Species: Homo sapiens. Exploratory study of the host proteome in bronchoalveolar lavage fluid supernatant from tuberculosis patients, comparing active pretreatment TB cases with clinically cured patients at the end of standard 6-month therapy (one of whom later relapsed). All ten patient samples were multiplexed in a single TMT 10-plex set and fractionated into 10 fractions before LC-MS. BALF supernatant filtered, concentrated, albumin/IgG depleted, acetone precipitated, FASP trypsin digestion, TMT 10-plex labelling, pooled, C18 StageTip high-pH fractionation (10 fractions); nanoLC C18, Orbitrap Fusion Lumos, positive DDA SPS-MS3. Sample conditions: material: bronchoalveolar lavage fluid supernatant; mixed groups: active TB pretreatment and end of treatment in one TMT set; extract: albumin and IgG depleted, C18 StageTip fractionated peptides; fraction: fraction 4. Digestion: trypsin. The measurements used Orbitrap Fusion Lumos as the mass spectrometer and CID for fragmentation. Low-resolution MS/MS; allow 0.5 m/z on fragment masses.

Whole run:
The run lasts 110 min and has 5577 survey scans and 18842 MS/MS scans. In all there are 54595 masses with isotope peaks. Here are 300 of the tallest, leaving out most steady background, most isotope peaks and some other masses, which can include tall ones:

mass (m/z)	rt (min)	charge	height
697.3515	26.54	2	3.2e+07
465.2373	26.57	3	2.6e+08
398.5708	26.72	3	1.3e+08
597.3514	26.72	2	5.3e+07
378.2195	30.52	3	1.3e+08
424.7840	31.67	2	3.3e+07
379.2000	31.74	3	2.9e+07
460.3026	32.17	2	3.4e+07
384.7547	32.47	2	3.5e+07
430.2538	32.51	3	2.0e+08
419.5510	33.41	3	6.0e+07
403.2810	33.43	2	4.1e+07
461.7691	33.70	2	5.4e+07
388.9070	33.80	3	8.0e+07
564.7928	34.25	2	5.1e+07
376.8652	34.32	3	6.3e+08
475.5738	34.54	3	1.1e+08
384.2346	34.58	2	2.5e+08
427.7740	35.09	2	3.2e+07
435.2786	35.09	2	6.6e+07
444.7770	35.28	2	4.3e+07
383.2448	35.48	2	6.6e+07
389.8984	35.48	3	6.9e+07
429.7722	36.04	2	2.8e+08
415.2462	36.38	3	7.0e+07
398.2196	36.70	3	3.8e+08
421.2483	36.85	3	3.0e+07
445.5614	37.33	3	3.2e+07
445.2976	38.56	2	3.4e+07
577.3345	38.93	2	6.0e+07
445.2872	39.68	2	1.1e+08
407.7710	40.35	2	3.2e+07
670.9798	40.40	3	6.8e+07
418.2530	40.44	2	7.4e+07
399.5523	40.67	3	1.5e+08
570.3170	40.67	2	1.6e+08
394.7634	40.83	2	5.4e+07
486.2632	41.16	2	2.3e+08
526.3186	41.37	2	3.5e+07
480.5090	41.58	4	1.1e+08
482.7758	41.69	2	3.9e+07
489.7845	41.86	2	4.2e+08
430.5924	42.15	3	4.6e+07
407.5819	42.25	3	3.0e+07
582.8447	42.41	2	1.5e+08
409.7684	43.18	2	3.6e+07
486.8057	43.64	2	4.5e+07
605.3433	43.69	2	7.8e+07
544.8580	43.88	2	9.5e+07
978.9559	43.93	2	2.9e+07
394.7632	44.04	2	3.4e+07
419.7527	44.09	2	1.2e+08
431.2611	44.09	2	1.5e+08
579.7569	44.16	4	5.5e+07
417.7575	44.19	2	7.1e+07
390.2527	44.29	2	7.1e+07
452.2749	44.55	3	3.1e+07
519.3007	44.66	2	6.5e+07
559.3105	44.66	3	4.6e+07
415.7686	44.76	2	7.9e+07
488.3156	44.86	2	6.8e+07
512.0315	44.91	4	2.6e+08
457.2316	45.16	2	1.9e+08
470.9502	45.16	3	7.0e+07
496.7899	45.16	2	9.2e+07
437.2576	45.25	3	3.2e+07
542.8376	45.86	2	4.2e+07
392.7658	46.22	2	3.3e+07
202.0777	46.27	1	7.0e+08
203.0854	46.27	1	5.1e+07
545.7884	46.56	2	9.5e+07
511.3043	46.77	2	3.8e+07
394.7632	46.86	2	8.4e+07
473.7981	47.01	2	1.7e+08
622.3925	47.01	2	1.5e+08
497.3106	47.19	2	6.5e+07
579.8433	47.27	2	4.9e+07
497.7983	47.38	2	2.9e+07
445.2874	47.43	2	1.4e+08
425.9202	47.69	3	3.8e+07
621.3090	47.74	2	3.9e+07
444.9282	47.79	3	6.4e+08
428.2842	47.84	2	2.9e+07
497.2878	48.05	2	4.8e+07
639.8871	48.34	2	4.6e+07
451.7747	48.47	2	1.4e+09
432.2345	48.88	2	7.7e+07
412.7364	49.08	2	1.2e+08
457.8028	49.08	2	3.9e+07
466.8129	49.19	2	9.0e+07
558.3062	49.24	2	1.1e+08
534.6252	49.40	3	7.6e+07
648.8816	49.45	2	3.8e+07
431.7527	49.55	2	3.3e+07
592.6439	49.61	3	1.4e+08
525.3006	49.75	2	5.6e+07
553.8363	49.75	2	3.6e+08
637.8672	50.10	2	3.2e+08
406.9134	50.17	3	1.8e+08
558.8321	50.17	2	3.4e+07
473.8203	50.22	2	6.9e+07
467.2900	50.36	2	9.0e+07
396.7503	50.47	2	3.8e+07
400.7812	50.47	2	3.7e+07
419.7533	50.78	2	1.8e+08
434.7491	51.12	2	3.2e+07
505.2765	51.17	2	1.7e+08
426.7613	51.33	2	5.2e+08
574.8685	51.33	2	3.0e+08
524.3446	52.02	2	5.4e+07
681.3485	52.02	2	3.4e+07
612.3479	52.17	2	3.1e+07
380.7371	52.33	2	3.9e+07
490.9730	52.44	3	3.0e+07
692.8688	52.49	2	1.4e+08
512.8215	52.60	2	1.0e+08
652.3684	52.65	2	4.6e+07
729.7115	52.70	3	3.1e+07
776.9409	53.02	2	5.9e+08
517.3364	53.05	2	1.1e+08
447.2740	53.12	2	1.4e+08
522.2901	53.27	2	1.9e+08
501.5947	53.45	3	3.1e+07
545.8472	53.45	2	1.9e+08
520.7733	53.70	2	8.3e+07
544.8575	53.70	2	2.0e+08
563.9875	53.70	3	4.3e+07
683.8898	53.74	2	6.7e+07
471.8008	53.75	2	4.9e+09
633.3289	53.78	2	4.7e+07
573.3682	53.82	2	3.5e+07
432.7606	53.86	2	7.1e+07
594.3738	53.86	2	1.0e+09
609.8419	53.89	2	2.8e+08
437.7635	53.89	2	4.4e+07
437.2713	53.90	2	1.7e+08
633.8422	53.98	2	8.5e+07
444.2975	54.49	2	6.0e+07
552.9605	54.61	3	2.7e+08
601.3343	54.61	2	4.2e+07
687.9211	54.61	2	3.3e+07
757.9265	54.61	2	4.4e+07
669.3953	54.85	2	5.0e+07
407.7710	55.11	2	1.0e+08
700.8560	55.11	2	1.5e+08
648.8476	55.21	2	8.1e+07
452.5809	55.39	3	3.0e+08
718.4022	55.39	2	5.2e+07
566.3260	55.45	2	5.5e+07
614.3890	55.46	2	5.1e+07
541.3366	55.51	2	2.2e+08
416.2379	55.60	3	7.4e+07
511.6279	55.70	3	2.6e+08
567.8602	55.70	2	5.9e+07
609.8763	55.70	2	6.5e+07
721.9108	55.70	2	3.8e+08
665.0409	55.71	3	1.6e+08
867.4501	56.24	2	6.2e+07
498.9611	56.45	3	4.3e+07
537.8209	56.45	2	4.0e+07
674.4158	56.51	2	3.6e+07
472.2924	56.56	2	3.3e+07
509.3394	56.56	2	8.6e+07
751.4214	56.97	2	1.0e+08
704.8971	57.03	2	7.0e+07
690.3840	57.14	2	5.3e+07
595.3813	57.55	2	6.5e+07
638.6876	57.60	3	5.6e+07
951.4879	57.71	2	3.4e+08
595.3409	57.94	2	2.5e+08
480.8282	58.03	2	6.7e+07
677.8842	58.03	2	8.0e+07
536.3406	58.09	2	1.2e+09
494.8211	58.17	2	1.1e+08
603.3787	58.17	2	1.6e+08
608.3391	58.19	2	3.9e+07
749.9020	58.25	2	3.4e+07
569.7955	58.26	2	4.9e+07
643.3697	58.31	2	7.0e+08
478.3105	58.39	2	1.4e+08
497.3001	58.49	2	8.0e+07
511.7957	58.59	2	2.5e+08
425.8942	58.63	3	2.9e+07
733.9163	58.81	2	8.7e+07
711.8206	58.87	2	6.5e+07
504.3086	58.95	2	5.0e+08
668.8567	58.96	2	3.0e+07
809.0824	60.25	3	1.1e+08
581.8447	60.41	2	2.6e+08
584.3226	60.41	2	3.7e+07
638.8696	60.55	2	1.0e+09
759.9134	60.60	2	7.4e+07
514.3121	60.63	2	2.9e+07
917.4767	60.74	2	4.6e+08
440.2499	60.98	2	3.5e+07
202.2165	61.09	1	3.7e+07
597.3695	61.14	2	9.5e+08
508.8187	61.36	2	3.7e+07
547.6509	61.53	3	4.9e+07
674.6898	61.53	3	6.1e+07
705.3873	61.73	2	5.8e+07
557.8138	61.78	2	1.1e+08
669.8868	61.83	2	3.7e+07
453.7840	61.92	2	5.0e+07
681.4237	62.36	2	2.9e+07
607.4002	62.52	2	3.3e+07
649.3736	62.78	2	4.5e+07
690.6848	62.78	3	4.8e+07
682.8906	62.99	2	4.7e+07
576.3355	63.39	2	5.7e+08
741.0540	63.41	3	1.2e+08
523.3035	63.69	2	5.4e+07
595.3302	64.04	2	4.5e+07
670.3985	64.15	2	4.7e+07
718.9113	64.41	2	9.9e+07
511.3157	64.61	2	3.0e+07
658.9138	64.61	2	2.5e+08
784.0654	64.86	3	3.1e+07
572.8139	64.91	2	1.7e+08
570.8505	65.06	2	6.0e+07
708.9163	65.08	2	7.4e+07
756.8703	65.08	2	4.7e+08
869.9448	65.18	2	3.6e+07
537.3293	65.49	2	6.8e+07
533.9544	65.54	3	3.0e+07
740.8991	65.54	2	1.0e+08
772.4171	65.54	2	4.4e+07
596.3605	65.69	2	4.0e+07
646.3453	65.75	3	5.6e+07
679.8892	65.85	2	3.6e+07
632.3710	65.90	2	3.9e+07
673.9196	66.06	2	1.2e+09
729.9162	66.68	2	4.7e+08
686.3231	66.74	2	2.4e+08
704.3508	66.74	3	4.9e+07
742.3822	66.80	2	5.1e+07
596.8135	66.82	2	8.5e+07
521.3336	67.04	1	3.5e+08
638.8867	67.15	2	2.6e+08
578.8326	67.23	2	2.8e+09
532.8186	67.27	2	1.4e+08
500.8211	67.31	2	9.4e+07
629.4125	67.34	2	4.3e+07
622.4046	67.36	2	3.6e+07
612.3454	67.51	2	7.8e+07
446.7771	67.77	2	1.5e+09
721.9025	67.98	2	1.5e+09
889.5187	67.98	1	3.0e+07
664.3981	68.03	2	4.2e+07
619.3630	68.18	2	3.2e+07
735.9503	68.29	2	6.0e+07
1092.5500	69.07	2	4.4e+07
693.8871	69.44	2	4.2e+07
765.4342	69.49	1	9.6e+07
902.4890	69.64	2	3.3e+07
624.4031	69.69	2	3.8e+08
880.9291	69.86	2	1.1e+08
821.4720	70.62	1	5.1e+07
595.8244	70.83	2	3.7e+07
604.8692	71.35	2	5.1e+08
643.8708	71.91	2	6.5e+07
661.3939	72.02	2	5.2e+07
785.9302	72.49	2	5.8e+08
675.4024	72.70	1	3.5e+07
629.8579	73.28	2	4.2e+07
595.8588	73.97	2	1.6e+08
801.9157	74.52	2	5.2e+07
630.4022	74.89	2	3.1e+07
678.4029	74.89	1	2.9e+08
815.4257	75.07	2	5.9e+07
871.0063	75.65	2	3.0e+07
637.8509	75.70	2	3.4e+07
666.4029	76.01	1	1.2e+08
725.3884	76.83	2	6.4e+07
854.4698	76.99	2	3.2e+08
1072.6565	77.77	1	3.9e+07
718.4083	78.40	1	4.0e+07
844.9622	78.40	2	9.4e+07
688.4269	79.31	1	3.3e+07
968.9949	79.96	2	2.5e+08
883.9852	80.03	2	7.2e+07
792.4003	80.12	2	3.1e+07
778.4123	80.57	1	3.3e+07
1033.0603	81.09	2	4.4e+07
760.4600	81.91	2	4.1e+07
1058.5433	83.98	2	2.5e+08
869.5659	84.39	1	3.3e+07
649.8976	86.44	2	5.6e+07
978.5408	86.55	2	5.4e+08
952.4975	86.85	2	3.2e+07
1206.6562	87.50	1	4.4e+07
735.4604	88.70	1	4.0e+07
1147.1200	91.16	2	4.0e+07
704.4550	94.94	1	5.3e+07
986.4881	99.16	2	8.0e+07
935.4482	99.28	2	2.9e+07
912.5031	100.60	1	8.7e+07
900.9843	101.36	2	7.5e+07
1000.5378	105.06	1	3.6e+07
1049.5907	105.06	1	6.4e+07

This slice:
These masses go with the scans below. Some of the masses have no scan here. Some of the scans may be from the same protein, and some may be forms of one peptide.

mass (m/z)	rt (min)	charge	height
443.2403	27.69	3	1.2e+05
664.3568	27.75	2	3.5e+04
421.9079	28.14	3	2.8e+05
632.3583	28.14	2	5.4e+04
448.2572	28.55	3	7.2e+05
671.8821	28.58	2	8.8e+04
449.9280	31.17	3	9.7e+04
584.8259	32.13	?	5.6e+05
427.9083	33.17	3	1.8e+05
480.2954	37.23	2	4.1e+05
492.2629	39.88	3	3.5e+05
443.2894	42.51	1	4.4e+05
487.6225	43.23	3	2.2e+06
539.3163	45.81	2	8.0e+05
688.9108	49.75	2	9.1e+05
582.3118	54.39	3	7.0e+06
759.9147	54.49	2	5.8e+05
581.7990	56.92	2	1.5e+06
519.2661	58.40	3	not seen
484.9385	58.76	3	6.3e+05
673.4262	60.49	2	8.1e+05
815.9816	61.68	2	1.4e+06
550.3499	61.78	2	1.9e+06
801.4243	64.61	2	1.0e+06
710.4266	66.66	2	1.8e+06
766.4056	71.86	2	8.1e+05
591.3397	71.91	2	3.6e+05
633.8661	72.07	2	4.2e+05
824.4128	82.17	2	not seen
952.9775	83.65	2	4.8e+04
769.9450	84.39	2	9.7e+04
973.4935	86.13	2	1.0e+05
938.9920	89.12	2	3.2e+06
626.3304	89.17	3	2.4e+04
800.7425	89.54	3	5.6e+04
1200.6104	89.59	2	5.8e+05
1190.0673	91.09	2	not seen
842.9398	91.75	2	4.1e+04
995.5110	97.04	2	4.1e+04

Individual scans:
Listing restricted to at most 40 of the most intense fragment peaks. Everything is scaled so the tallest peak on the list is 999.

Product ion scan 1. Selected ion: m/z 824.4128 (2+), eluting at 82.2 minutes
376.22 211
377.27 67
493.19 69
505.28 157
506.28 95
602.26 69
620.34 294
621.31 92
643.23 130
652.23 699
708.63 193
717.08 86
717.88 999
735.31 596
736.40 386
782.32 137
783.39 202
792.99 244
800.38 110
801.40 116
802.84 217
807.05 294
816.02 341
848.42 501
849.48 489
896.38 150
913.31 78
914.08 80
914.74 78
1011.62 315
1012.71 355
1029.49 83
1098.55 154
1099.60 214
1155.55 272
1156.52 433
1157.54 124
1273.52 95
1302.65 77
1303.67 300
Peak assignments:
- y1, 376.22
- y2, 505.28
- y3, 620.34
- y4, 735.31
- y5, 848.42
- y6, 1011.62
- y7, 1098.55
- y8, 1155.55
- y9, 1302.65
- y9 2+, 652.23
- b4, 493.19
- b7, 800.38
- b8, 913.31
- y3-H2O, 602.26
- b7-H2O, 782.32
- y1 isotope, 377.27
- y3 isotope, 621.31
Proposed sequence: TLMFGSYLDDEK[+229.1629] - 0.99
From: Alpha-1-acid glycoprotein 2 (ORM2, P19652)

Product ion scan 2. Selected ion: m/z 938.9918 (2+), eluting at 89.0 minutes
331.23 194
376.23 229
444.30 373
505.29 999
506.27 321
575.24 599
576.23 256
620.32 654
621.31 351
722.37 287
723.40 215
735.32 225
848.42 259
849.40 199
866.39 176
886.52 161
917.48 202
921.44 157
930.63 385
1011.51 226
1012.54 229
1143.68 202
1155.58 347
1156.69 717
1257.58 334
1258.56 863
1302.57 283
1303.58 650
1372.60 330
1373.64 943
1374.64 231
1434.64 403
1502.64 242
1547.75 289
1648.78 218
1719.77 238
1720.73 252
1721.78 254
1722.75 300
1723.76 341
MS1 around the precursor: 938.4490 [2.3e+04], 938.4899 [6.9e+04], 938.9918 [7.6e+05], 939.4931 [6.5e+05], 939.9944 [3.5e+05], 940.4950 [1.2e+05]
Compared with scan 1, this peptide measures about 229.16 Da heavier. Recurring here: that scan's y1, y2, y3, y4, y5, y6, y8 and y9. Shifted by that mass: scan 1's b4 to 722.37.
Peak assignments:
- y1, 376.23
- y2, 505.29
- y3, 620.32
- y4, 735.32
- y5, 848.42
- y6, 1011.51
- y8, 1155.58
- y9, 1302.57
- b1, 331.23
- b2, 444.30
- b3, 575.24
- b4, 722.37
- b6, 866.39
- b9, 1257.58
- b10, 1372.60
- y2 isotope, 506.27
- b3 isotope, 576.23
- y3 isotope, 621.31
Proposed sequence: [+229.1629]-TLMFGSYLDDEK[+229.1629] - 0.99
From: Alpha-1-acid glycoprotein 2 (ORM2, P19652)

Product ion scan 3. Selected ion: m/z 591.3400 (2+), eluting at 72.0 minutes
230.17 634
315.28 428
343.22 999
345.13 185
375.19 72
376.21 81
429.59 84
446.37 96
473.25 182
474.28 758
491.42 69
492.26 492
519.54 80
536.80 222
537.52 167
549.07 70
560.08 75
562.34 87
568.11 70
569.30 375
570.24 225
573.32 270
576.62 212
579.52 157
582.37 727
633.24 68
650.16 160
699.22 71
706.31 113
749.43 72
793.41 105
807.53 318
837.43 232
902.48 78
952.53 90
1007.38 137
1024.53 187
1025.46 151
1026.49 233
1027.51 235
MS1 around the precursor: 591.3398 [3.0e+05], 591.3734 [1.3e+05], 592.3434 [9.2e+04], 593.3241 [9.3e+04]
Peak assignments:
- y3, 375.19
- y7, 837.43
- b1, 345.13
- b2, 492.26
- b4, 706.31
- b5, 807.53
- b7, 1007.38
- b2-H2O, 474.28
- b6-H2O, 902.48
- precursor-H2O 2+, 582.37
Proposed sequence: [+229.1629]-DFTLTISR - 0.95
From: Immunoglobulin kappa variable 3D-20 (IGKV3D-20, A0A0C4DH25) (or a close relative)

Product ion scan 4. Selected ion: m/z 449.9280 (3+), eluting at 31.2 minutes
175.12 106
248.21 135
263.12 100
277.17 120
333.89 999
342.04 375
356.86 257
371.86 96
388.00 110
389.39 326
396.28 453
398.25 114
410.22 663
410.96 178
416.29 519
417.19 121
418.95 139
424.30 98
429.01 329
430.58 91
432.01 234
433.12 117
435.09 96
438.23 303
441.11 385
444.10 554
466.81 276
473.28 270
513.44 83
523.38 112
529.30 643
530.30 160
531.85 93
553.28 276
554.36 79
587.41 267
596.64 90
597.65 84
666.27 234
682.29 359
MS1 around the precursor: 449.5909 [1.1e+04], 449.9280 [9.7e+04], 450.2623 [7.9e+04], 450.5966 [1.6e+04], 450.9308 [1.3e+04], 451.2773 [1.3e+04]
Peak assignments:
- y1, 175.12
- y4, 529.30
- y5, 666.27
- y5 2+, 333.89
- b3, 553.28
- b3 2+, 277.17
- b4, 682.29
- b4 2+, 342.04
- b5 2+, 410.22
- b7 2+, 523.38
- b8 2+, 587.41
- y3 or b2, 416.29
- y7 2+ or b6 2+, 466.81
- precursor-H2O 3+, 444.10
- y4 isotope, 530.30
- b3 isotope, 554.36
Proposed sequence: [+229.1629]-VSHEHLLQR - 0.99
From: Macrophage receptor MARCO (MARCO, Q9UEW3)

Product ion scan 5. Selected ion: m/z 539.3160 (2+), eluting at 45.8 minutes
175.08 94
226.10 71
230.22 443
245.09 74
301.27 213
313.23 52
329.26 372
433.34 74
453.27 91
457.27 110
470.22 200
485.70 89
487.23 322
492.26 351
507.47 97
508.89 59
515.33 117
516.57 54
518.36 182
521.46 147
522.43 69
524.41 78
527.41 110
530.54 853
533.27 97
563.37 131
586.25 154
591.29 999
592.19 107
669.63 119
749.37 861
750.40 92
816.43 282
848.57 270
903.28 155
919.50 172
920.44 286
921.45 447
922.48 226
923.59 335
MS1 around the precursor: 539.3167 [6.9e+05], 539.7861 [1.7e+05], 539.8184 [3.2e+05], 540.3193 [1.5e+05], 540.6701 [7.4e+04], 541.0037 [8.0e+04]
Peak assignments:
- y1, 175.08
- y4, 487.23
- y5, 586.25
- y6, 749.37
- b1, 329.26
- b2, 492.26
- b3, 591.29
- b5, 816.43
- y2-NH3, 245.09
- y4-NH3, 470.22
- a1, 301.27
- a3, 563.37
- precursor-H2O 2+, 530.54
- b3 isotope, 592.19
- y6 isotope, 750.40
Proposed sequence: [+229.1629]-VYVPQSR - 0.98
From: Complement factor H-related protein 3 (CFHR3, Q02985) (or a close relative)

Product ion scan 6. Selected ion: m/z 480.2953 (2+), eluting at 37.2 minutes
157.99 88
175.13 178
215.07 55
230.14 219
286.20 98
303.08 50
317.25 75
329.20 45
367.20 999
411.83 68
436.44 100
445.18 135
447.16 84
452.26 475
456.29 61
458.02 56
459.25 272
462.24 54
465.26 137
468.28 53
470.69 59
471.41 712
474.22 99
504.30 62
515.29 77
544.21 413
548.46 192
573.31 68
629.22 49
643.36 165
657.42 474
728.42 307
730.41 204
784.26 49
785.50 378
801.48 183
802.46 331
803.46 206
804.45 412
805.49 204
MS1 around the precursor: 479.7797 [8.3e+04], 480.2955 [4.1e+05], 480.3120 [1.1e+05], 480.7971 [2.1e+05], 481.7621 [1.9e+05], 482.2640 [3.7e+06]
Peak assignments:
- y1, 175.13
- y3, 303.08
- y5, 515.29
- y7, 643.36
- b1, 317.25
- b3, 445.18
- b4, 544.21
- b5, 657.42
- b6, 728.42
- b7, 785.50
- y1-NH3, 157.99
- y2-NH3, 215.07
- y3-NH3, 286.20
- precursor-H2O 2+, 471.41
Proposed sequence: [+229.1629]-SGAVLAGR - 0.99
From: Alpha-1B-glycoprotein (A1BG, P04217)

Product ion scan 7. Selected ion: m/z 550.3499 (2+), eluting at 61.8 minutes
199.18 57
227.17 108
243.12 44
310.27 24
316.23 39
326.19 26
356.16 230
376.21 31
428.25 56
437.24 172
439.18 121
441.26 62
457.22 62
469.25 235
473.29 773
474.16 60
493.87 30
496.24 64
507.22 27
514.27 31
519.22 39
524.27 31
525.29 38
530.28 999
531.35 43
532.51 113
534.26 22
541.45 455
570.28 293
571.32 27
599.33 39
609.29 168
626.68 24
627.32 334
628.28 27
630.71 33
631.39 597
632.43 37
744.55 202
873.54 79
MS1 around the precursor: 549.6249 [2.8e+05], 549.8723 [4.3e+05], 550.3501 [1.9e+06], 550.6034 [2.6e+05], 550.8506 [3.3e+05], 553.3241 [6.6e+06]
Peak assignments:
- y1, 376.21
- y2, 473.29
- y3, 530.28
- y4, 631.39
- y4 2+, 316.23
- y5, 744.55
- y6, 873.54
- y6 2+, 437.24
- y7 2+, 493.87
- b2, 227.17
- b3, 356.16
- b4, 469.25
- b5, 570.28
- b6, 627.32
- b6-H2O, 609.29
- a2, 199.18
- a4, 441.26
- a6, 599.33
- precursor-H2O 2+, 541.45
- y2 isotope, 474.16
- y3 isotope, 531.35
- b5 isotope, 571.32
- b6 isotope, 628.28
- y4 isotope, 632.43
Proposed sequence: LLELTGPK[+229.1629] - 0.99
From: Alpha-1B-glycoprotein (A1BG, P04217)

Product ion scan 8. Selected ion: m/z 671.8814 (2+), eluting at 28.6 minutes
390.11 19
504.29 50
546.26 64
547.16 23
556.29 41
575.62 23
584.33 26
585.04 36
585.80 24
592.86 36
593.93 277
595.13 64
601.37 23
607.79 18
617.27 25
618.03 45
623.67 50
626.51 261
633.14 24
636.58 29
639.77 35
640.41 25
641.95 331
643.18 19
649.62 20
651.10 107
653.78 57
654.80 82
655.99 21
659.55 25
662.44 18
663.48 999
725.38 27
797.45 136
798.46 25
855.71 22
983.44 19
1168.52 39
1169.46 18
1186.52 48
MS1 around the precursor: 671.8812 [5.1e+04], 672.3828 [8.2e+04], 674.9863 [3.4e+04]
Peak assignments:
- y5, 601.37
- y7, 797.45
- b1, 390.11
- b2, 546.26
- b6, 983.44
- b8, 1168.52
- y5-NH3, 584.33
- b3-NH3, 626.51
- b4-NH3, 725.38
- b2 isotope, 547.16
- y7 isotope, 798.46
- b8 isotope, 1169.46
Proposed sequence: [+229.1629]-C[+57.0215]RPVLQQGR - 0.99
From: Clathrin heavy chain 1 (CLTC, Q00610)

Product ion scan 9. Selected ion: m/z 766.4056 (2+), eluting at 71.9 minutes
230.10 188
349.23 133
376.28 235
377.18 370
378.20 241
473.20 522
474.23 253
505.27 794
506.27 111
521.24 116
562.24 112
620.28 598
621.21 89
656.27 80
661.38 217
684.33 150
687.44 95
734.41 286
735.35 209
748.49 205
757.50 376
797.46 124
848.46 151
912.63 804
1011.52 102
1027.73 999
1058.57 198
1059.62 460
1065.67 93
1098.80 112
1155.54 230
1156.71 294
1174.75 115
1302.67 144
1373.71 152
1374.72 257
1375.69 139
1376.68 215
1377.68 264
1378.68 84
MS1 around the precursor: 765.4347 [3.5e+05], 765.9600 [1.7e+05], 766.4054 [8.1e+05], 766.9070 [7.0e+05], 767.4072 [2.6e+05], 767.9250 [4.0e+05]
Relative to scan 1, this peptide measures about 116.01 Da lighter. The peaks in common include that scan's y1, y2, y3, y4, y5, y6 and y8. Moved by the same mass: scan 1's b4 to 377.18 (b1 here), b7 to 684.33 (b4 here), b8 to 797.46 (b5 here).
Peak assignments:
- y1, 376.28
- y2, 505.27
- y3, 620.28
- y4, 735.35
- y5, 848.46
- y6, 1011.52
- y8, 1155.54
- b1, 377.18
- b3, 521.24
- b4, 684.33
- b5, 797.46
- b6, 912.63
- a1, 349.23
- precursor-H2O 2+, 757.50
- y3 isotope, 621.21
Proposed sequence: [+229.1629]-FGSYLDDEK[+229.1629] - 0.99
From: Alpha-1-acid glycoprotein 2 (ORM2, P19652)

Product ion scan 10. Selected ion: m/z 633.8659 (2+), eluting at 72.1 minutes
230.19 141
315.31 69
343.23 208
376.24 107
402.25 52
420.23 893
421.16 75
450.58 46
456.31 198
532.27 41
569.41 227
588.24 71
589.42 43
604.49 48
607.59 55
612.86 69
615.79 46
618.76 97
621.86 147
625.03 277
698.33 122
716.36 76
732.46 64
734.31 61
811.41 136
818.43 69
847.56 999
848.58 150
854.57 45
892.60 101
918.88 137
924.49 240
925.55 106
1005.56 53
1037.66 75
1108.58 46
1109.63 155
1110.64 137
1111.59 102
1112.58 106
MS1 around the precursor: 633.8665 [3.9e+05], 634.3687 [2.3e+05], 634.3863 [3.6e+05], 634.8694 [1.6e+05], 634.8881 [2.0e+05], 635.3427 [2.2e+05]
Peak assignments:
- y4, 420.23
- y6, 698.33
- y7, 811.41
- y8, 924.49
- b1, 343.23
- b2, 456.31
- b3, 569.41
- b4, 732.46
- b5, 847.56
- b7, 1005.56
- y4-H2O, 402.25
- a1, 315.31
- precursor-H2O 2+, 625.03
- y4 isotope, 421.16
- b5 isotope, 848.58
- y8 isotope, 925.55
Proposed sequence: [+229.1629]-LLIYDASSR - 0.99
From: Immunoglobulin kappa variable 3D-20 (IGKV3D-20, A0A0C4DH25)

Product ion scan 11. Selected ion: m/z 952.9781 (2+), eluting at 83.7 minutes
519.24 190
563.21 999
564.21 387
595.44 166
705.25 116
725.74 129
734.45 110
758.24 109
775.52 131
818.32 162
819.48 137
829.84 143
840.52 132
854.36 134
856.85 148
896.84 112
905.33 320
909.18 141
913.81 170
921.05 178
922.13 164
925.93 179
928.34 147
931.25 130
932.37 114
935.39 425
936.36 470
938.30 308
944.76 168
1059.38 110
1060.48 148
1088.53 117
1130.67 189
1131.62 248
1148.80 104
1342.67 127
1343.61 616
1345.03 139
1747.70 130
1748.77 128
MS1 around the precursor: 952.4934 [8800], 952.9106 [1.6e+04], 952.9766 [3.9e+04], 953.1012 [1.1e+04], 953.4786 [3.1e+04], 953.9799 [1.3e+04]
Peak assignments:
- y4, 563.21
- y6, 775.52
- b2, 519.24
- b3, 705.25
- b4, 818.32
- b5, 931.25
- b6, 1059.38
- b7, 1130.67
- b9, 1342.67
- y6-NH3 or y12 2+, 758.24
- precursor-NH3 2+, 944.76
- y4 isotope, 564.21
Proposed sequence: [+229.1629]-C[+57.0215]EWLIQAPDPYQR - 0.80
From: Neuropilin-1 (NRP1, O14786), if the peptide is right

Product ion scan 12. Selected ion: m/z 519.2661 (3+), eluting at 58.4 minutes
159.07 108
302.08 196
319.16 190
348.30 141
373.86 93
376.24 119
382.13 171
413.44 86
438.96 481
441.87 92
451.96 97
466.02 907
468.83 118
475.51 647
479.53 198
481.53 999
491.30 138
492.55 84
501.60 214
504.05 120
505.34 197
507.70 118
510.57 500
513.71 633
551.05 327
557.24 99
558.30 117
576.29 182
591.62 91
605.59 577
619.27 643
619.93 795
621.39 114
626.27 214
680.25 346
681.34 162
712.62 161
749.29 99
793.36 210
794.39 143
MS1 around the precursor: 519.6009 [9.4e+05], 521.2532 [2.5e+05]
Peak assignments:
- y2, 319.16
- y5, 626.27
- y6 2+, 382.13
- y7 2+, 438.96
- b4, 680.25
- b5, 793.36
- b6 2+, 466.02
- b8 2+, 551.05
- b9 2+, 619.27
- b9 3+, 413.44
- b10 2+, 712.62
- b10 3+, 475.51
- y2-NH3, 302.08
- immonium W, 159.07
- b4 isotope, 681.34
Proposed sequence: [+229.1629]-YSAELHVAHWN - 0.99
From: Carbonic anhydrase 1 (CA1, P00915)

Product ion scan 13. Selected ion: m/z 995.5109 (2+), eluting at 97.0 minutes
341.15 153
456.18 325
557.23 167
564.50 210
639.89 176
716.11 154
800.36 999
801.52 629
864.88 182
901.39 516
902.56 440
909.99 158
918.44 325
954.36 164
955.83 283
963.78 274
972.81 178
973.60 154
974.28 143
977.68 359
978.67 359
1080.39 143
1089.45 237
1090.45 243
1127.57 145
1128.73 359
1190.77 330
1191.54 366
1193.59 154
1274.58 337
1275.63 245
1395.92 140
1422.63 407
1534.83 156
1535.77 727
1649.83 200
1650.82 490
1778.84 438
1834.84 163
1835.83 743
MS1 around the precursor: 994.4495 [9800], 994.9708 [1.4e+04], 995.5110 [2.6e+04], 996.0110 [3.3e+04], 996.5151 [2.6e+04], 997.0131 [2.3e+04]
Peak assignments:
- y3, 341.15
- y6, 716.11
- y9, 1089.45
- y10, 1190.77
- b3, 557.23
- b5, 800.36
- b6, 901.39
- b8, 1127.57
- b9, 1274.58
- b11, 1534.83
- b12, 1649.83
- b14, 1834.84
- y8-H2O, 974.28
- y4 or b2, 456.18
- b5 isotope, 801.52
- b9 isotope, 1275.63
Proposed sequence: [+229.1629]-ILTQDTPEFFIDQGH - 0.99
From: BPI fold-containing family B member 1 (BPIFB1, Q8TDL5)

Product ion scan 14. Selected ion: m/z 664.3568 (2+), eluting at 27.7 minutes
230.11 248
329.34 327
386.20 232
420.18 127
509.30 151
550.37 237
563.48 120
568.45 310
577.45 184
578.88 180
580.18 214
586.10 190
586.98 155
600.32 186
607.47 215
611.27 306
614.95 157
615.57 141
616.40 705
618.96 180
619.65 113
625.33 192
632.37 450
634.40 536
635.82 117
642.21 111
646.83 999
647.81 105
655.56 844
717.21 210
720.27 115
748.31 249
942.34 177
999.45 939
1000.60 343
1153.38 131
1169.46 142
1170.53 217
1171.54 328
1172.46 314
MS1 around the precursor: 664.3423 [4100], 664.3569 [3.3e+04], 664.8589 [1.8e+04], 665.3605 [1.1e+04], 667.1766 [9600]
Peak assignments:
- y4, 509.30
- y5, 580.18
- y6, 717.21
- y8, 942.34
- y9, 999.45
- b1, 329.34
- b2, 386.20
- b4, 611.27
- b5, 748.31
- b9, 1153.38
- b9 2+, 577.45
- precursor-H2O 2+, 655.56
- y9 isotope, 1000.60
Proposed sequence: [+229.1629]-VGPQHAGNYR - 0.99
From: Alpha-1B-glycoprotein (A1BG, P04217)

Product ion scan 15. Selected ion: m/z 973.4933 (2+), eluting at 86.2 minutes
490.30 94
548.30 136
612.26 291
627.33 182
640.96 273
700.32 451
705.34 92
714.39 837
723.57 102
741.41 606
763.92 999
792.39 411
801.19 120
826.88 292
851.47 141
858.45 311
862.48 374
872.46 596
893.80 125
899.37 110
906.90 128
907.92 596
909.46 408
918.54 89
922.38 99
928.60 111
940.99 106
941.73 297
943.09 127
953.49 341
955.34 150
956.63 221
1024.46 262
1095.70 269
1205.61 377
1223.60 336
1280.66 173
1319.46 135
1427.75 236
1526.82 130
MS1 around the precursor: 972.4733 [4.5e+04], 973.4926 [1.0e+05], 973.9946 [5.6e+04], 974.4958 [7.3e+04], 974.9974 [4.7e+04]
Peak assignments:
- y8, 851.47
- y9, 922.38
- y12, 1205.61
- y13, 1319.46
- b2, 490.30
- b3, 627.33
- b4, 741.41
- b6, 953.49
- b7, 1024.46
- b8, 1095.70
- b8 2+, 548.30
- b9, 1223.60
- b10, 1280.66
- b10 2+, 640.96
- b11, 1427.75
- b11 2+, 714.39
- b12, 1526.82
- b12 2+, 763.92
- b13 2+, 792.39
- b14 2+, 872.46
- b15 2+, 907.92
- y7-H2O, 705.34
Proposed sequence: [+229.1629]-FLHNPDAAQGFVGC[+57.0215]AL - 0.99
From: Methanethiol oxidase (SELENBP1, Q13228)

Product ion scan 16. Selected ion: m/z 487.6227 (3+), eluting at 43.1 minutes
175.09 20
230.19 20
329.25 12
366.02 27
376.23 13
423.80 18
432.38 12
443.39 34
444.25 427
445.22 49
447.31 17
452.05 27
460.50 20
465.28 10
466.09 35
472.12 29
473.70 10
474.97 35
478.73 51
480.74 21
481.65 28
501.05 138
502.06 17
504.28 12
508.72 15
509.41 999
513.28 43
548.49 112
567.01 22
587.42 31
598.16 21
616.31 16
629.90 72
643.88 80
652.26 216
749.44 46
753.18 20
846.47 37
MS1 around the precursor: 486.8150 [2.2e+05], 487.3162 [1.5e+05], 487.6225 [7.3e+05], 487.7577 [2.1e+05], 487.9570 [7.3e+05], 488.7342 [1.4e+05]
Peak assignments:
- y1, 175.09
- y4, 513.28
- y8 2+, 480.74
- y9 2+, 509.41
- y10 2+, 567.01
- b1, 329.25
- b2, 444.25
- b4, 598.16
- b7 2+, 474.97
- b9 2+, 587.42
- b10 2+, 643.88
- y6-NH3, 749.44
- y7-NH3, 846.47
- y9-NH3 2+, 501.05
- precursor-H2O 3+, 481.65
- b2 isotope, 445.22
Proposed sequence: [+229.1629]-VDGPPPRPQLR - 0.99
From: Alpha-1B-glycoprotein (A1BG, P04217)

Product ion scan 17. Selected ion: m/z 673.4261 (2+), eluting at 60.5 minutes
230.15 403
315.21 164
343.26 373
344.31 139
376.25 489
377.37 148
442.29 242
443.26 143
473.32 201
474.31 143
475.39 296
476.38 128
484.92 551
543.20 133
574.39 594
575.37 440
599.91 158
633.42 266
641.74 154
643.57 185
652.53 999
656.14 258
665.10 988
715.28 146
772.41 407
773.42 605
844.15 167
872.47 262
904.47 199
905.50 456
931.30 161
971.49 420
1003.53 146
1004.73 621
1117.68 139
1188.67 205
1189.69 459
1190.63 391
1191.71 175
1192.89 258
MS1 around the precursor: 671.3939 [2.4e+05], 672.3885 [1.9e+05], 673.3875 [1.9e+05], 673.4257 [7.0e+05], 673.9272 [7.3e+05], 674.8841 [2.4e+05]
Peak assignments:
- y1, 376.25
- y2, 475.39
- y3, 574.39
- y6, 904.47
- y7, 1003.53
- b1, 343.26
- b2, 442.29
- b5, 772.41
- a1, 315.21
- y1 isotope, 377.37
- y2 isotope, 476.38
Proposed sequence: [+229.1629]-IVSQDVVK[+229.1629] - 0.98
From: BPI fold-containing family B member 1 (BPIFB1, Q8TDL5)

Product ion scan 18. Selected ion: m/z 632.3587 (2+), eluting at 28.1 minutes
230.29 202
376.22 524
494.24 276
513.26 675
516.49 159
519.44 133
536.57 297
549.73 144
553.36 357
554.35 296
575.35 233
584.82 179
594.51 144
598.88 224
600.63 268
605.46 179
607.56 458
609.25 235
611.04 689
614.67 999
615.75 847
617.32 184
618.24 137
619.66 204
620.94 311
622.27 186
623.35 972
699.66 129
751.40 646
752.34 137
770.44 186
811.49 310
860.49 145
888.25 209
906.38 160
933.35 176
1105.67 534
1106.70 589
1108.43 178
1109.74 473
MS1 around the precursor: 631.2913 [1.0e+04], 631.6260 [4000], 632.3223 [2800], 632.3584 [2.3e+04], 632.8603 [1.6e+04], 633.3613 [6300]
Peak assignments:
- y1, 376.22
- y2, 513.26
- y5, 770.44
- y6, 933.35
- b2, 494.24
- b5, 751.40
- b6, 888.25
- precursor-H2O 2+, 623.35
Proposed sequence: [+229.1629]-TYADAHK[+229.1629] - 0.99
From: Serine/arginine-rich splicing factor 6 (SRSF6, Q13247) (or a close relative)

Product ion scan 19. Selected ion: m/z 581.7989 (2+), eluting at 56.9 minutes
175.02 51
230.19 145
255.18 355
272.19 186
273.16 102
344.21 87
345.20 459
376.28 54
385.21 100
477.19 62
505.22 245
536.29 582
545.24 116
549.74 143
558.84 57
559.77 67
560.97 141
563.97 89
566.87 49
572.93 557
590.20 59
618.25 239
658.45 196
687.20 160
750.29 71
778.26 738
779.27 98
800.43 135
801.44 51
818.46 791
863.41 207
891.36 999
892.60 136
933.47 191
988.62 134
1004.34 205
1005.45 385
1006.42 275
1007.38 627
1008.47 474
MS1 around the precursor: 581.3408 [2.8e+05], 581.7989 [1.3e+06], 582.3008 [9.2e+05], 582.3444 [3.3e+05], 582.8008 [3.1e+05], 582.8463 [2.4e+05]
Peak assignments:
- y1, 175.02
- y2, 272.19
- y3, 385.21
- y4, 545.24
- y5, 658.45
- y6, 818.46
- b1, 345.20
- b2, 505.22
- b3, 618.25
- b4, 778.26
- b5, 891.36
- b6, 988.62
- y2-NH3, 255.18
- y6-H2O, 800.43
- a2, 477.19
- a3, 590.20
- a4, 750.29
- a5, 863.41
- precursor-H2O 2+, 572.93
- b4 isotope, 779.27
Proposed sequence: [+229.1629]-DC[+57.0215]LC[+57.0215]IPR - 0.99
From: Alpha-1-acid glycoprotein 2 (ORM2, P19652)

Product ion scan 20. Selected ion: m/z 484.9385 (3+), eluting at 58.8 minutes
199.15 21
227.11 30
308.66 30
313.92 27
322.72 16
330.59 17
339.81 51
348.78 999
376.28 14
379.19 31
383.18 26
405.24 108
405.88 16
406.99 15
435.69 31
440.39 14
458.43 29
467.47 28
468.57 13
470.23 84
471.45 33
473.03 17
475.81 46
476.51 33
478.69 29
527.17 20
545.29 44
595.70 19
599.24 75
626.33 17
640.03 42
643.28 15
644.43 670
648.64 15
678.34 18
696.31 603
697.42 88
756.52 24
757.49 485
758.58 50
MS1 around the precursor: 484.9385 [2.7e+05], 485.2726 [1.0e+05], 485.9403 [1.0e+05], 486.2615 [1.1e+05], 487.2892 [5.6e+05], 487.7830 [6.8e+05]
Peak assignments:
- y3, 383.18
- y4, 470.23
- y5, 599.24
- y6, 696.31
- y6 2+, 348.78
- y7 2+, 405.24
- b3, 545.29
- b4, 644.43
- b5, 757.49
- b5 2+, 379.19
- b10 2+, 640.03
- y6 isotope, 697.42
- b5 isotope, 758.58
Proposed sequence: [+229.1629]-LDSVLPESAHR - 0.99
From: BPI fold-containing family B member 1 (BPIFB1, Q8TDL5)

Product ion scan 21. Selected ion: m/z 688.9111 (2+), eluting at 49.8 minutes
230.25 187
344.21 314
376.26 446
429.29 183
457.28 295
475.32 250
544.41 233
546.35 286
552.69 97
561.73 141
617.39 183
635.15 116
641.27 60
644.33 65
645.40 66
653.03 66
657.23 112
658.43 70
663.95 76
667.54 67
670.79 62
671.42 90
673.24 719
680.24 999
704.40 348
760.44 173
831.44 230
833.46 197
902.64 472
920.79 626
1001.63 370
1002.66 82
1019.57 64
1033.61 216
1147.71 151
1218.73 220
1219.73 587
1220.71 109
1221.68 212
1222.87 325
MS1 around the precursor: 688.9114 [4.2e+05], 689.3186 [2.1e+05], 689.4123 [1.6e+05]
Peak assignments:
- y1, 376.26
- y2, 475.32
- y3, 546.35
- y4, 617.39
- y5, 704.40
- y6, 833.46
- y8, 1033.61
- b1, 344.21
- b2, 457.28
- b3, 544.41
- b4, 673.24
- b5, 760.44
- b6, 831.44
- b7, 902.64
- b8, 1001.63
- a2, 429.29
- a4, 645.40
- precursor-H2O 2+, 680.24
- b8 isotope, 1002.66
Proposed sequence: [+229.1629]-NLSESAAVK[+229.1629] - 0.99
From: Parkinson disease protein 7 (PARK7, Q99497)

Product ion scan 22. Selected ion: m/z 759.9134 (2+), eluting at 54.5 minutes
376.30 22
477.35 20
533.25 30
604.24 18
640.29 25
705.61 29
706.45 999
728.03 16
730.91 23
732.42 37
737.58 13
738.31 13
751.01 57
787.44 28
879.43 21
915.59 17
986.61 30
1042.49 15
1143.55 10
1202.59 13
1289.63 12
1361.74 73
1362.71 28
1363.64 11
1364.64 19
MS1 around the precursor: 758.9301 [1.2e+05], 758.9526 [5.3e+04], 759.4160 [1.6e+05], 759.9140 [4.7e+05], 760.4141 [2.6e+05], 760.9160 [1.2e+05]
Peak assignments:
- y2, 477.35
- y3, 640.29
- y4, 787.44
- y6, 986.61
- b3, 533.25
- b4, 604.24
- b5, 732.42
- b6, 879.43
- b7, 1042.49
- b8, 1143.55
- precursor-H2O 2+, 751.01
Proposed sequence: [+229.1629]-SSEAQFYTK[+229.1629] - 0.99
From: BPI fold-containing family B member 1 (BPIFB1, Q8TDL5)

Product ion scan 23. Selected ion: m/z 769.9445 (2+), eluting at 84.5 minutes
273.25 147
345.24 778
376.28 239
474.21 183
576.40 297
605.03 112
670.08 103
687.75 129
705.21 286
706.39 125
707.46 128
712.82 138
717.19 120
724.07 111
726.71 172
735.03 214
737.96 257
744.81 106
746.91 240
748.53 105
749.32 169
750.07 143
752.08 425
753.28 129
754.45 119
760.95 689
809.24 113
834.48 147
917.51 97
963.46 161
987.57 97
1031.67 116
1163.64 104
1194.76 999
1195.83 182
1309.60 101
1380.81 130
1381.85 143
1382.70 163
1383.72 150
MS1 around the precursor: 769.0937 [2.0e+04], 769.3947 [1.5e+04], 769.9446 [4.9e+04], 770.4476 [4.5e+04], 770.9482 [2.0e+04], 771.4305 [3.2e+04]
Peak assignments:
- y1, 376.28
- y3, 576.40
- y6, 917.51
- y7, 1031.67
- y8, 1194.76
- b1, 345.24
- b5, 834.48
- b6, 963.46
- b8, 1163.64
- precursor-H2O 2+, 760.95
- y8 isotope, 1195.83
Proposed sequence: [+229.1629]-N[+0.9840]YNLVESLK[+229.1629] - 0.98
From: Heparin cofactor 2 (SERPIND1, P05546)

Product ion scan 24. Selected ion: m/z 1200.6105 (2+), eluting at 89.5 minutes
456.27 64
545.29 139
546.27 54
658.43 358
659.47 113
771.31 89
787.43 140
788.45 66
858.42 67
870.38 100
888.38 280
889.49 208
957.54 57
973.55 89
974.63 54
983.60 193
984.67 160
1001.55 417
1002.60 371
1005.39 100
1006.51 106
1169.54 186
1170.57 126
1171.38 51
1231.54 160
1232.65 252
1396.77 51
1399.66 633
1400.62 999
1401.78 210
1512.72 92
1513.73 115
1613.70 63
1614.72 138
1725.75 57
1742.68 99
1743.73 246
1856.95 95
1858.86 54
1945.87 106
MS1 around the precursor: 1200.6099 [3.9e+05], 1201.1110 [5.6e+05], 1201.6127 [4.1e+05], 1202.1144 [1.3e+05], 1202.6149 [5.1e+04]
Peak assignments:
- y5, 545.29
- y7, 771.31
- y8, 858.42
- y9, 1005.39
- y11, 1231.54
- y13, 1399.66
- y14, 1512.72
- y15, 1613.70
- y16, 1742.68
- b2, 456.27
- b4, 658.43
- b5, 787.43
- b6, 888.38
- b7, 1001.55
- b9, 1169.54
- y16-NH3, 1725.75
- b6-H2O, 870.38
- b7-H2O, 983.60
- a7, 973.55
- y5 isotope, 546.27
- b4 isotope, 659.47
- b5 isotope, 788.45
- b9 isotope, 1170.57
Proposed sequence: [+229.1629]-ILSDETLPAPEFSPEPESGR - 0.99
From: Alpha-1B-glycoprotein (A1BG, P04217)

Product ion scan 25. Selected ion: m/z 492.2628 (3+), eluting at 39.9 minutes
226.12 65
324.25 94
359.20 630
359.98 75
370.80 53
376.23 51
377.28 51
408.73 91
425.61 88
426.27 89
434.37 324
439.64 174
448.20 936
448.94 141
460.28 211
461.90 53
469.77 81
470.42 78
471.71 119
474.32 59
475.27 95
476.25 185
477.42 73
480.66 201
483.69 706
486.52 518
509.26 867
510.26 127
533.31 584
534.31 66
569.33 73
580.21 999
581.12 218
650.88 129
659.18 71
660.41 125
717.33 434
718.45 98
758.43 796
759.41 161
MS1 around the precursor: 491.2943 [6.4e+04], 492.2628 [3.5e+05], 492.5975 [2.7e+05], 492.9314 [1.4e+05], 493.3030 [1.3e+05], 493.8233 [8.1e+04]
Against scan 14, the neutral mass is about 147.07 Da heavier. The peaks in common include scan 14's y4, y5 and y6. Shifted by that mass, divided by the ion's charge: scan 14's b1 to 476.25 (b2 here), b2 to 533.31 (b3 here), b4 to 758.43 (b5 here), b9 2+ to 650.88 (b10 2+ here).
Peak assignments:
- y4, 509.26
- y5, 580.21
- y6, 717.33
- y6 2+, 359.20
- y8 2+, 471.71
- b1, 377.28
- b2, 476.25
- b3, 533.31
- b5, 758.43
- b6 2+, 448.20
- b7 2+, 483.69
- b9 2+, 569.33
- b10 2+, 650.88
- b5-H2O 2+, 370.80
- precursor-H2O 3+, 486.52
- b2 isotope, 477.42
- y4 isotope, 510.26
- b3 isotope, 534.31
- y5 isotope, 581.12
- y6 isotope, 718.45
- b5 isotope, 759.41
Proposed sequence: [+229.1629]-FVGPQHAGNYR - 0.99
From: Alpha-1B-glycoprotein (A1BG, P04217)

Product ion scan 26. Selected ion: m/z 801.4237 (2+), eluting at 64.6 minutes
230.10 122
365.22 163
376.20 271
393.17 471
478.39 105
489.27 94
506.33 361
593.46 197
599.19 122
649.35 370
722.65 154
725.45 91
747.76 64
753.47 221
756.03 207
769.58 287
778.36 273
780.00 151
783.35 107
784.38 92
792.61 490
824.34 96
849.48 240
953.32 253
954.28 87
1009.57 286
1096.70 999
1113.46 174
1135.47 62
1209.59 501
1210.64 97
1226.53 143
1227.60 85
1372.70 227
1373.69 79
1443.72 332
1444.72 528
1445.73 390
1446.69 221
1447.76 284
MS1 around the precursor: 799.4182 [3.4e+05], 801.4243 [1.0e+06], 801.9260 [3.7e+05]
Peak assignments:
- y1, 376.20
- y2, 489.27
- y3, 649.35
- y4, 778.36
- y5, 849.48
- y6, 1009.57
- y7, 1096.70
- y8, 1209.59
- b1, 393.17
- b2, 506.33
- b3, 593.46
- b4, 753.47
- b5, 824.34
- b6, 953.32
- b7, 1113.46
- b8, 1226.53
- a1, 365.22
- a2, 478.39
- precursor-H2O 2+, 792.61
- b6 isotope, 954.28
- y8 isotope, 1210.64
- b8 isotope, 1227.60
Proposed sequence: [+229.1629]-YISC[+57.0215]AEC[+57.0215]LK[+229.1629] - 0.99
From: Integrin beta-2 (ITGB2, P05107)

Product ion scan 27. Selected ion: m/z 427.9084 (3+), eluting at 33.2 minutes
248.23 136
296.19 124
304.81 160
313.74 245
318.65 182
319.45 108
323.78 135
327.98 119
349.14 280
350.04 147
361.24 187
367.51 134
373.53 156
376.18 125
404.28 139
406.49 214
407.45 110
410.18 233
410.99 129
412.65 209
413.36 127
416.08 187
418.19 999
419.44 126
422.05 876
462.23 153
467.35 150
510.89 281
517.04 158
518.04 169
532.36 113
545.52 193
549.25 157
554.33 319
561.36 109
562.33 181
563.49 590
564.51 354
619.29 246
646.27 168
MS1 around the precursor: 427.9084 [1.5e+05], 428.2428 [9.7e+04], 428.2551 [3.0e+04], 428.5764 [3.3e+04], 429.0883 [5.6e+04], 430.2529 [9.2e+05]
Peak assignments:
- y4, 462.23
- b7 2+, 510.89
- b8 2+, 554.33
- y3 or b3, 349.14
- b6 2+ or y6 2+, 467.35
- precursor-H2O 3+, 422.05
Proposed sequence: NAYNK[+229.1629]LSSR - 0.99
From: Integrin beta-2 (ITGB2, P05107)

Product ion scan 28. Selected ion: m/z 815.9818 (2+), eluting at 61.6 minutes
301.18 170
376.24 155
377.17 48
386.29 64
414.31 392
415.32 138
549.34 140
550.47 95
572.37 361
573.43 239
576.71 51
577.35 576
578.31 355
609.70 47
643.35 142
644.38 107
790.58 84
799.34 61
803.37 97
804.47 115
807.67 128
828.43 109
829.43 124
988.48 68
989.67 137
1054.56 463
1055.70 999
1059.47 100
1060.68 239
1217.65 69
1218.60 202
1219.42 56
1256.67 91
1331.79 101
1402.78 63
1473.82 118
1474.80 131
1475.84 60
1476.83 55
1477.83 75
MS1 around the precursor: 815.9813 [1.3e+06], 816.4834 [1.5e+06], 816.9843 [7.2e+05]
Peak assignments:
- y1, 376.24
- y3, 572.37
- y4, 643.35
- y6, 828.43
- y8, 1054.56
- y9, 1217.65
- y9 2+, 609.70
- b1, 301.18
- b2, 414.31
- b3, 577.35
- b5, 803.37
- b7, 988.48
- b8, 1059.47
- a2, 386.29
- a3, 549.34
- y1 isotope, 377.17
- b2 isotope, 415.32
Proposed sequence: [+229.1629]-ALYPEGQAPVK[+229.1629] - 0.99
From: Transgelin-2 (TAGLN2, P37802)

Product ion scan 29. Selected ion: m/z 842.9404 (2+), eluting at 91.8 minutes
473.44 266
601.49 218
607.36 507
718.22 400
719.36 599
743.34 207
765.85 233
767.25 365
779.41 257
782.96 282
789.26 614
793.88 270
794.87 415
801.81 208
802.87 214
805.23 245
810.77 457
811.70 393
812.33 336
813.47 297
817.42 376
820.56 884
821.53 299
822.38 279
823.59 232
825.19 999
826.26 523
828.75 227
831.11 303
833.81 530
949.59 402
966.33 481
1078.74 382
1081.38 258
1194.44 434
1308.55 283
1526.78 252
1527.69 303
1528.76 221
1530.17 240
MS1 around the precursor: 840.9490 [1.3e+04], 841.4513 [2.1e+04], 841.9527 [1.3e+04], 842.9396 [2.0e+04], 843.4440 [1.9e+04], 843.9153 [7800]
Peak assignments:
- y5, 607.36
- y8, 966.33
- y9, 1081.38
- y10, 1194.44
- y11, 1308.55
- b4, 719.36
- b5, 820.56
- b6, 949.59
- b7, 1078.74
- b2-H2O, 473.44
- precursor-H2O 2+, 833.81
- b5 isotope, 821.53
Proposed sequence: [+229.1629]-FNLDTEELTAFR - 0.99
From: Integrin alpha-X (ITGAX, P20702)

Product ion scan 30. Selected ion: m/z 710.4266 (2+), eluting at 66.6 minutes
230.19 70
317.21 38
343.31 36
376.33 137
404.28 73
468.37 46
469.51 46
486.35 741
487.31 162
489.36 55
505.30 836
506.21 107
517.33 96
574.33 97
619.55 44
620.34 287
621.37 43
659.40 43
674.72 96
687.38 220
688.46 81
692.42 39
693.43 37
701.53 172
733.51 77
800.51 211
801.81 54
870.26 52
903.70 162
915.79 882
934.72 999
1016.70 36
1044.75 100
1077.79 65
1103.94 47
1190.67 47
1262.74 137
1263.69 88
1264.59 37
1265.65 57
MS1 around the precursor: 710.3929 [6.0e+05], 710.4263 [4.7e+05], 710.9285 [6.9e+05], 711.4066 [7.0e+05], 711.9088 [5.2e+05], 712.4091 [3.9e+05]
Peak assignments:
- y1, 376.33
- y2, 505.30
- y3, 620.34
- y4, 733.51
- y6, 903.70
- y7, 1016.70
- b1, 317.21
- b2, 404.28
- b3, 517.33
- b4, 574.33
- b5, 687.38
- b6, 800.51
- b8, 1044.75
- a3, 489.36
- a5, 659.40
- precursor-H2O 2+, 701.53
- y2 isotope, 506.21
- y3 isotope, 621.37
- b5 isotope, 688.46
Proposed sequence: [+229.1629]-SSIGLIN[+0.9840]EK[+229.1629] - 0.99
From: BPI fold-containing family B member 1 (BPIFB1, Q8TDL5)

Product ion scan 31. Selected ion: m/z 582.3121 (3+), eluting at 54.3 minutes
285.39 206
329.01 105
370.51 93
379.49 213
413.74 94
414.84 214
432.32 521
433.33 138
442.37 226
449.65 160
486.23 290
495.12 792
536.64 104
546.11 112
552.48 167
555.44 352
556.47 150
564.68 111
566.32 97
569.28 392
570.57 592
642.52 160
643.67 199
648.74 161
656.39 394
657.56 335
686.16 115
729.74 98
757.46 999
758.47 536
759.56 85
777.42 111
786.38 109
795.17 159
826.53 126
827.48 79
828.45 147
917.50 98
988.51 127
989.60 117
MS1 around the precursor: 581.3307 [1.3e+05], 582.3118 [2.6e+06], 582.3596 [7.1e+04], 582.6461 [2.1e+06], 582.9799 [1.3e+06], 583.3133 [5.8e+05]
Peak assignments:
- y4, 432.32
- y5, 569.28
- y5 2+, 285.39
- y6, 656.39
- y6 2+, 329.01
- y8, 828.45
- y8 2+, 414.84
- y10 2+, 552.48
- b2, 442.37
- b3, 555.44
- b4, 642.52
- b6, 917.50
- b11 2+, 686.16
- b12 2+, 729.74
- y7 2+ or b5 2+, 379.49
- y9 2+ or b7 2+, 495.12
- y7 or b5, 757.46
- y9 or b7, 988.51
- y4 isotope, 433.33
- b3 isotope, 556.47
Proposed sequence: [+229.1629]-LVLSDC[+57.0215]ATSHGSLR - 0.99
From: BPI fold-containing family B member 1 (BPIFB1, Q8TDL5)

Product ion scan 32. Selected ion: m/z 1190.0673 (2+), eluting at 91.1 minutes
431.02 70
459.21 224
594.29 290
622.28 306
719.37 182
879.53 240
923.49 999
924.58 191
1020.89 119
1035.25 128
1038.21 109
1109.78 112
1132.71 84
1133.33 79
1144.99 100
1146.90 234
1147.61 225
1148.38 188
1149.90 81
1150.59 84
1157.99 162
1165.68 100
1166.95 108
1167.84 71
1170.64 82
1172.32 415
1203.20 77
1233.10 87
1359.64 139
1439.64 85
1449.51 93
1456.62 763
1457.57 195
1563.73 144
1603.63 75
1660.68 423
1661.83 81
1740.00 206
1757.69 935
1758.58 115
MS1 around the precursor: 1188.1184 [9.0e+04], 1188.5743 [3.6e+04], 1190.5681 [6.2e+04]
Peak assignments:
- y8, 923.49
- y12, 1359.64
- y14, 1563.73
- y16 2+, 879.53
- b2, 459.21
- b11, 1456.62
- b12, 1603.63
- b11-NH3, 1439.64
- a2, 431.02
- a3, 594.29
- y5 or b3, 622.28
- y6 or b4, 719.37
- y15 or b13, 1660.68
- y16 or b14, 1757.69
- y8 isotope, 924.58
- b11 isotope, 1457.57
Proposed sequence: [+229.1629]-DNYPPGFSYADFGPQFTAR - 0.99
From: Tissue alpha-L-fucosidase (FUCA1, P04066)

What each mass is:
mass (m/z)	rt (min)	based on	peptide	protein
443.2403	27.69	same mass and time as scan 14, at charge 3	[+229.1629]-VGPQHAGNYR	A1BG
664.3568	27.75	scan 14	[+229.1629]-VGPQHAGNYR	A1BG
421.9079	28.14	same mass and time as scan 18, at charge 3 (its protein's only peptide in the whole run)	[+229.1629]-TYADAHK[+229.1629]	SRSF6 (or a close relative) (rests on one peptide)
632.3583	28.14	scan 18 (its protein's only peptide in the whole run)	[+229.1629]-TYADAHK[+229.1629]	SRSF6 (or a close relative) (rests on one peptide)
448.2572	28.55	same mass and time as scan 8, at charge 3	[+229.1629]-C[+57.0215]RPVLQQGR	CLTC
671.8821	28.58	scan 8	[+229.1629]-C[+57.0215]RPVLQQGR	CLTC
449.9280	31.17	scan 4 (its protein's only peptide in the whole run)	[+229.1629]-VSHEHLLQR	MARCO (rests on one peptide)
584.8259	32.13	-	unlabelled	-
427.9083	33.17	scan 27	NAYNK[+229.1629]LSSR	ITGB2
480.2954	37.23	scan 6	[+229.1629]-SGAVLAGR	A1BG
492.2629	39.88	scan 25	[+229.1629]-FVGPQHAGNYR	A1BG
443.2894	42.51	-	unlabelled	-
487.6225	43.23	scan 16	[+229.1629]-VDGPPPRPQLR	A1BG
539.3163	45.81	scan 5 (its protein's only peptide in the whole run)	[+229.1629]-VYVPQSR	CFHR3 (or a close relative) (rests on one peptide)
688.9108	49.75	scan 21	[+229.1629]-NLSESAAVK[+229.1629]	PARK7
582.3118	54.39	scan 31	[+229.1629]-LVLSDC[+57.0215]ATSHGSLR	BPIFB1
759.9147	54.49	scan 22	[+229.1629]-SSEAQFYTK[+229.1629]	BPIFB1
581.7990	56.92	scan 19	[+229.1629]-DC[+57.0215]LC[+57.0215]IPR	ORM2
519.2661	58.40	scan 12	[+229.1629]-YSAELHVAHWN	CA1
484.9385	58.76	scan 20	[+229.1629]-LDSVLPESAHR	BPIFB1
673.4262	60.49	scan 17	[+229.1629]-IVSQDVVK[+229.1629]	BPIFB1
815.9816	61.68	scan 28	[+229.1629]-ALYPEGQAPVK[+229.1629]	TAGLN2
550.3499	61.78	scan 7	LLELTGPK[+229.1629]	A1BG
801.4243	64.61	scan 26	[+229.1629]-YISC[+57.0215]AEC[+57.0215]LK[+229.1629]	ITGB2
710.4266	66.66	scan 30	[+229.1629]-SSIGLIN[+0.9840]EK[+229.1629]	BPIFB1
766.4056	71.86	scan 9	[+229.1629]-FGSYLDDEK[+229.1629]	ORM2
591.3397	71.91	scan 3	[+229.1629]-DFTLTISR	IGKV3D-20 (or a close relative)
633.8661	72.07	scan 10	[+229.1629]-LLIYDASSR	IGKV3D-20
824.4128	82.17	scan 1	TLMFGSYLDDEK[+229.1629]	ORM2
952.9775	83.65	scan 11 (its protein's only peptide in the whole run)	[+229.1629]-C[+57.0215]EWLIQAPDPYQR (uncertain)	NRP1, if the peptide is right (rests on one peptide)
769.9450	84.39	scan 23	[+229.1629]-N[+0.9840]YNLVESLK[+229.1629]	SERPIND1
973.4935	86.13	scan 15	[+229.1629]-FLHNPDAAQGFVGC[+57.0215]AL	SELENBP1
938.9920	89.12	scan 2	[+229.1629]-TLMFGSYLDDEK[+229.1629]	ORM2
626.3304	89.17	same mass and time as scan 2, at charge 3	[+229.1629]-TLMFGSYLDDEK[+229.1629]	ORM2
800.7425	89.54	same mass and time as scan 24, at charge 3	[+229.1629]-ILSDETLPAPEFSPEPESGR	A1BG
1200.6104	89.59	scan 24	[+229.1629]-ILSDETLPAPEFSPEPESGR	A1BG
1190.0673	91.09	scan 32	[+229.1629]-DNYPPGFSYADFGPQFTAR	FUCA1
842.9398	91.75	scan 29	[+229.1629]-FNLDTEELTAFR	ITGAX
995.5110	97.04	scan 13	[+229.1629]-ILTQDTPEFFIDQGH	BPIFB1

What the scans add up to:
- Scans 1, 2, 9 and 19: 3 peptides of Alpha-1-acid glycoprotein 2 (ORM2, P19652). These scans cover residues 127-138 and 164-170 of its 201 residues.
- Scans 3 and 10: 2 peptides of Immunoglobulin kappa variable 3D-20 (IGKV3D-20, A0A0C4DH25). These scans cover residues 67-75 and 91-98 of its 116 residues. 1 of the peptides could also come from a close relative.
- Scans 6, 7, 14, 16, 24 and 25: 6 peptides of Alpha-1B-glycoprotein (A1BG, P04217). These scans cover residues 107-114, 300-319, 396-406, 410-417 and 459-469 of its 495 residues.
- Scans 13, 17, 20, 22, 30 and 31: 6 peptides of BPI fold-containing family B member 1 (BPIFB1, Q8TDL5). These scans cover residues 153-166, 283-290, 306-316, 319-327, 340-354 and 383-391 of its 484 residues.
- Scans 26 and 27: 2 peptides of Integrin beta-2 (ITGB2, P05107). These scans cover residues 358-366 and 625-633 of its 769 residues.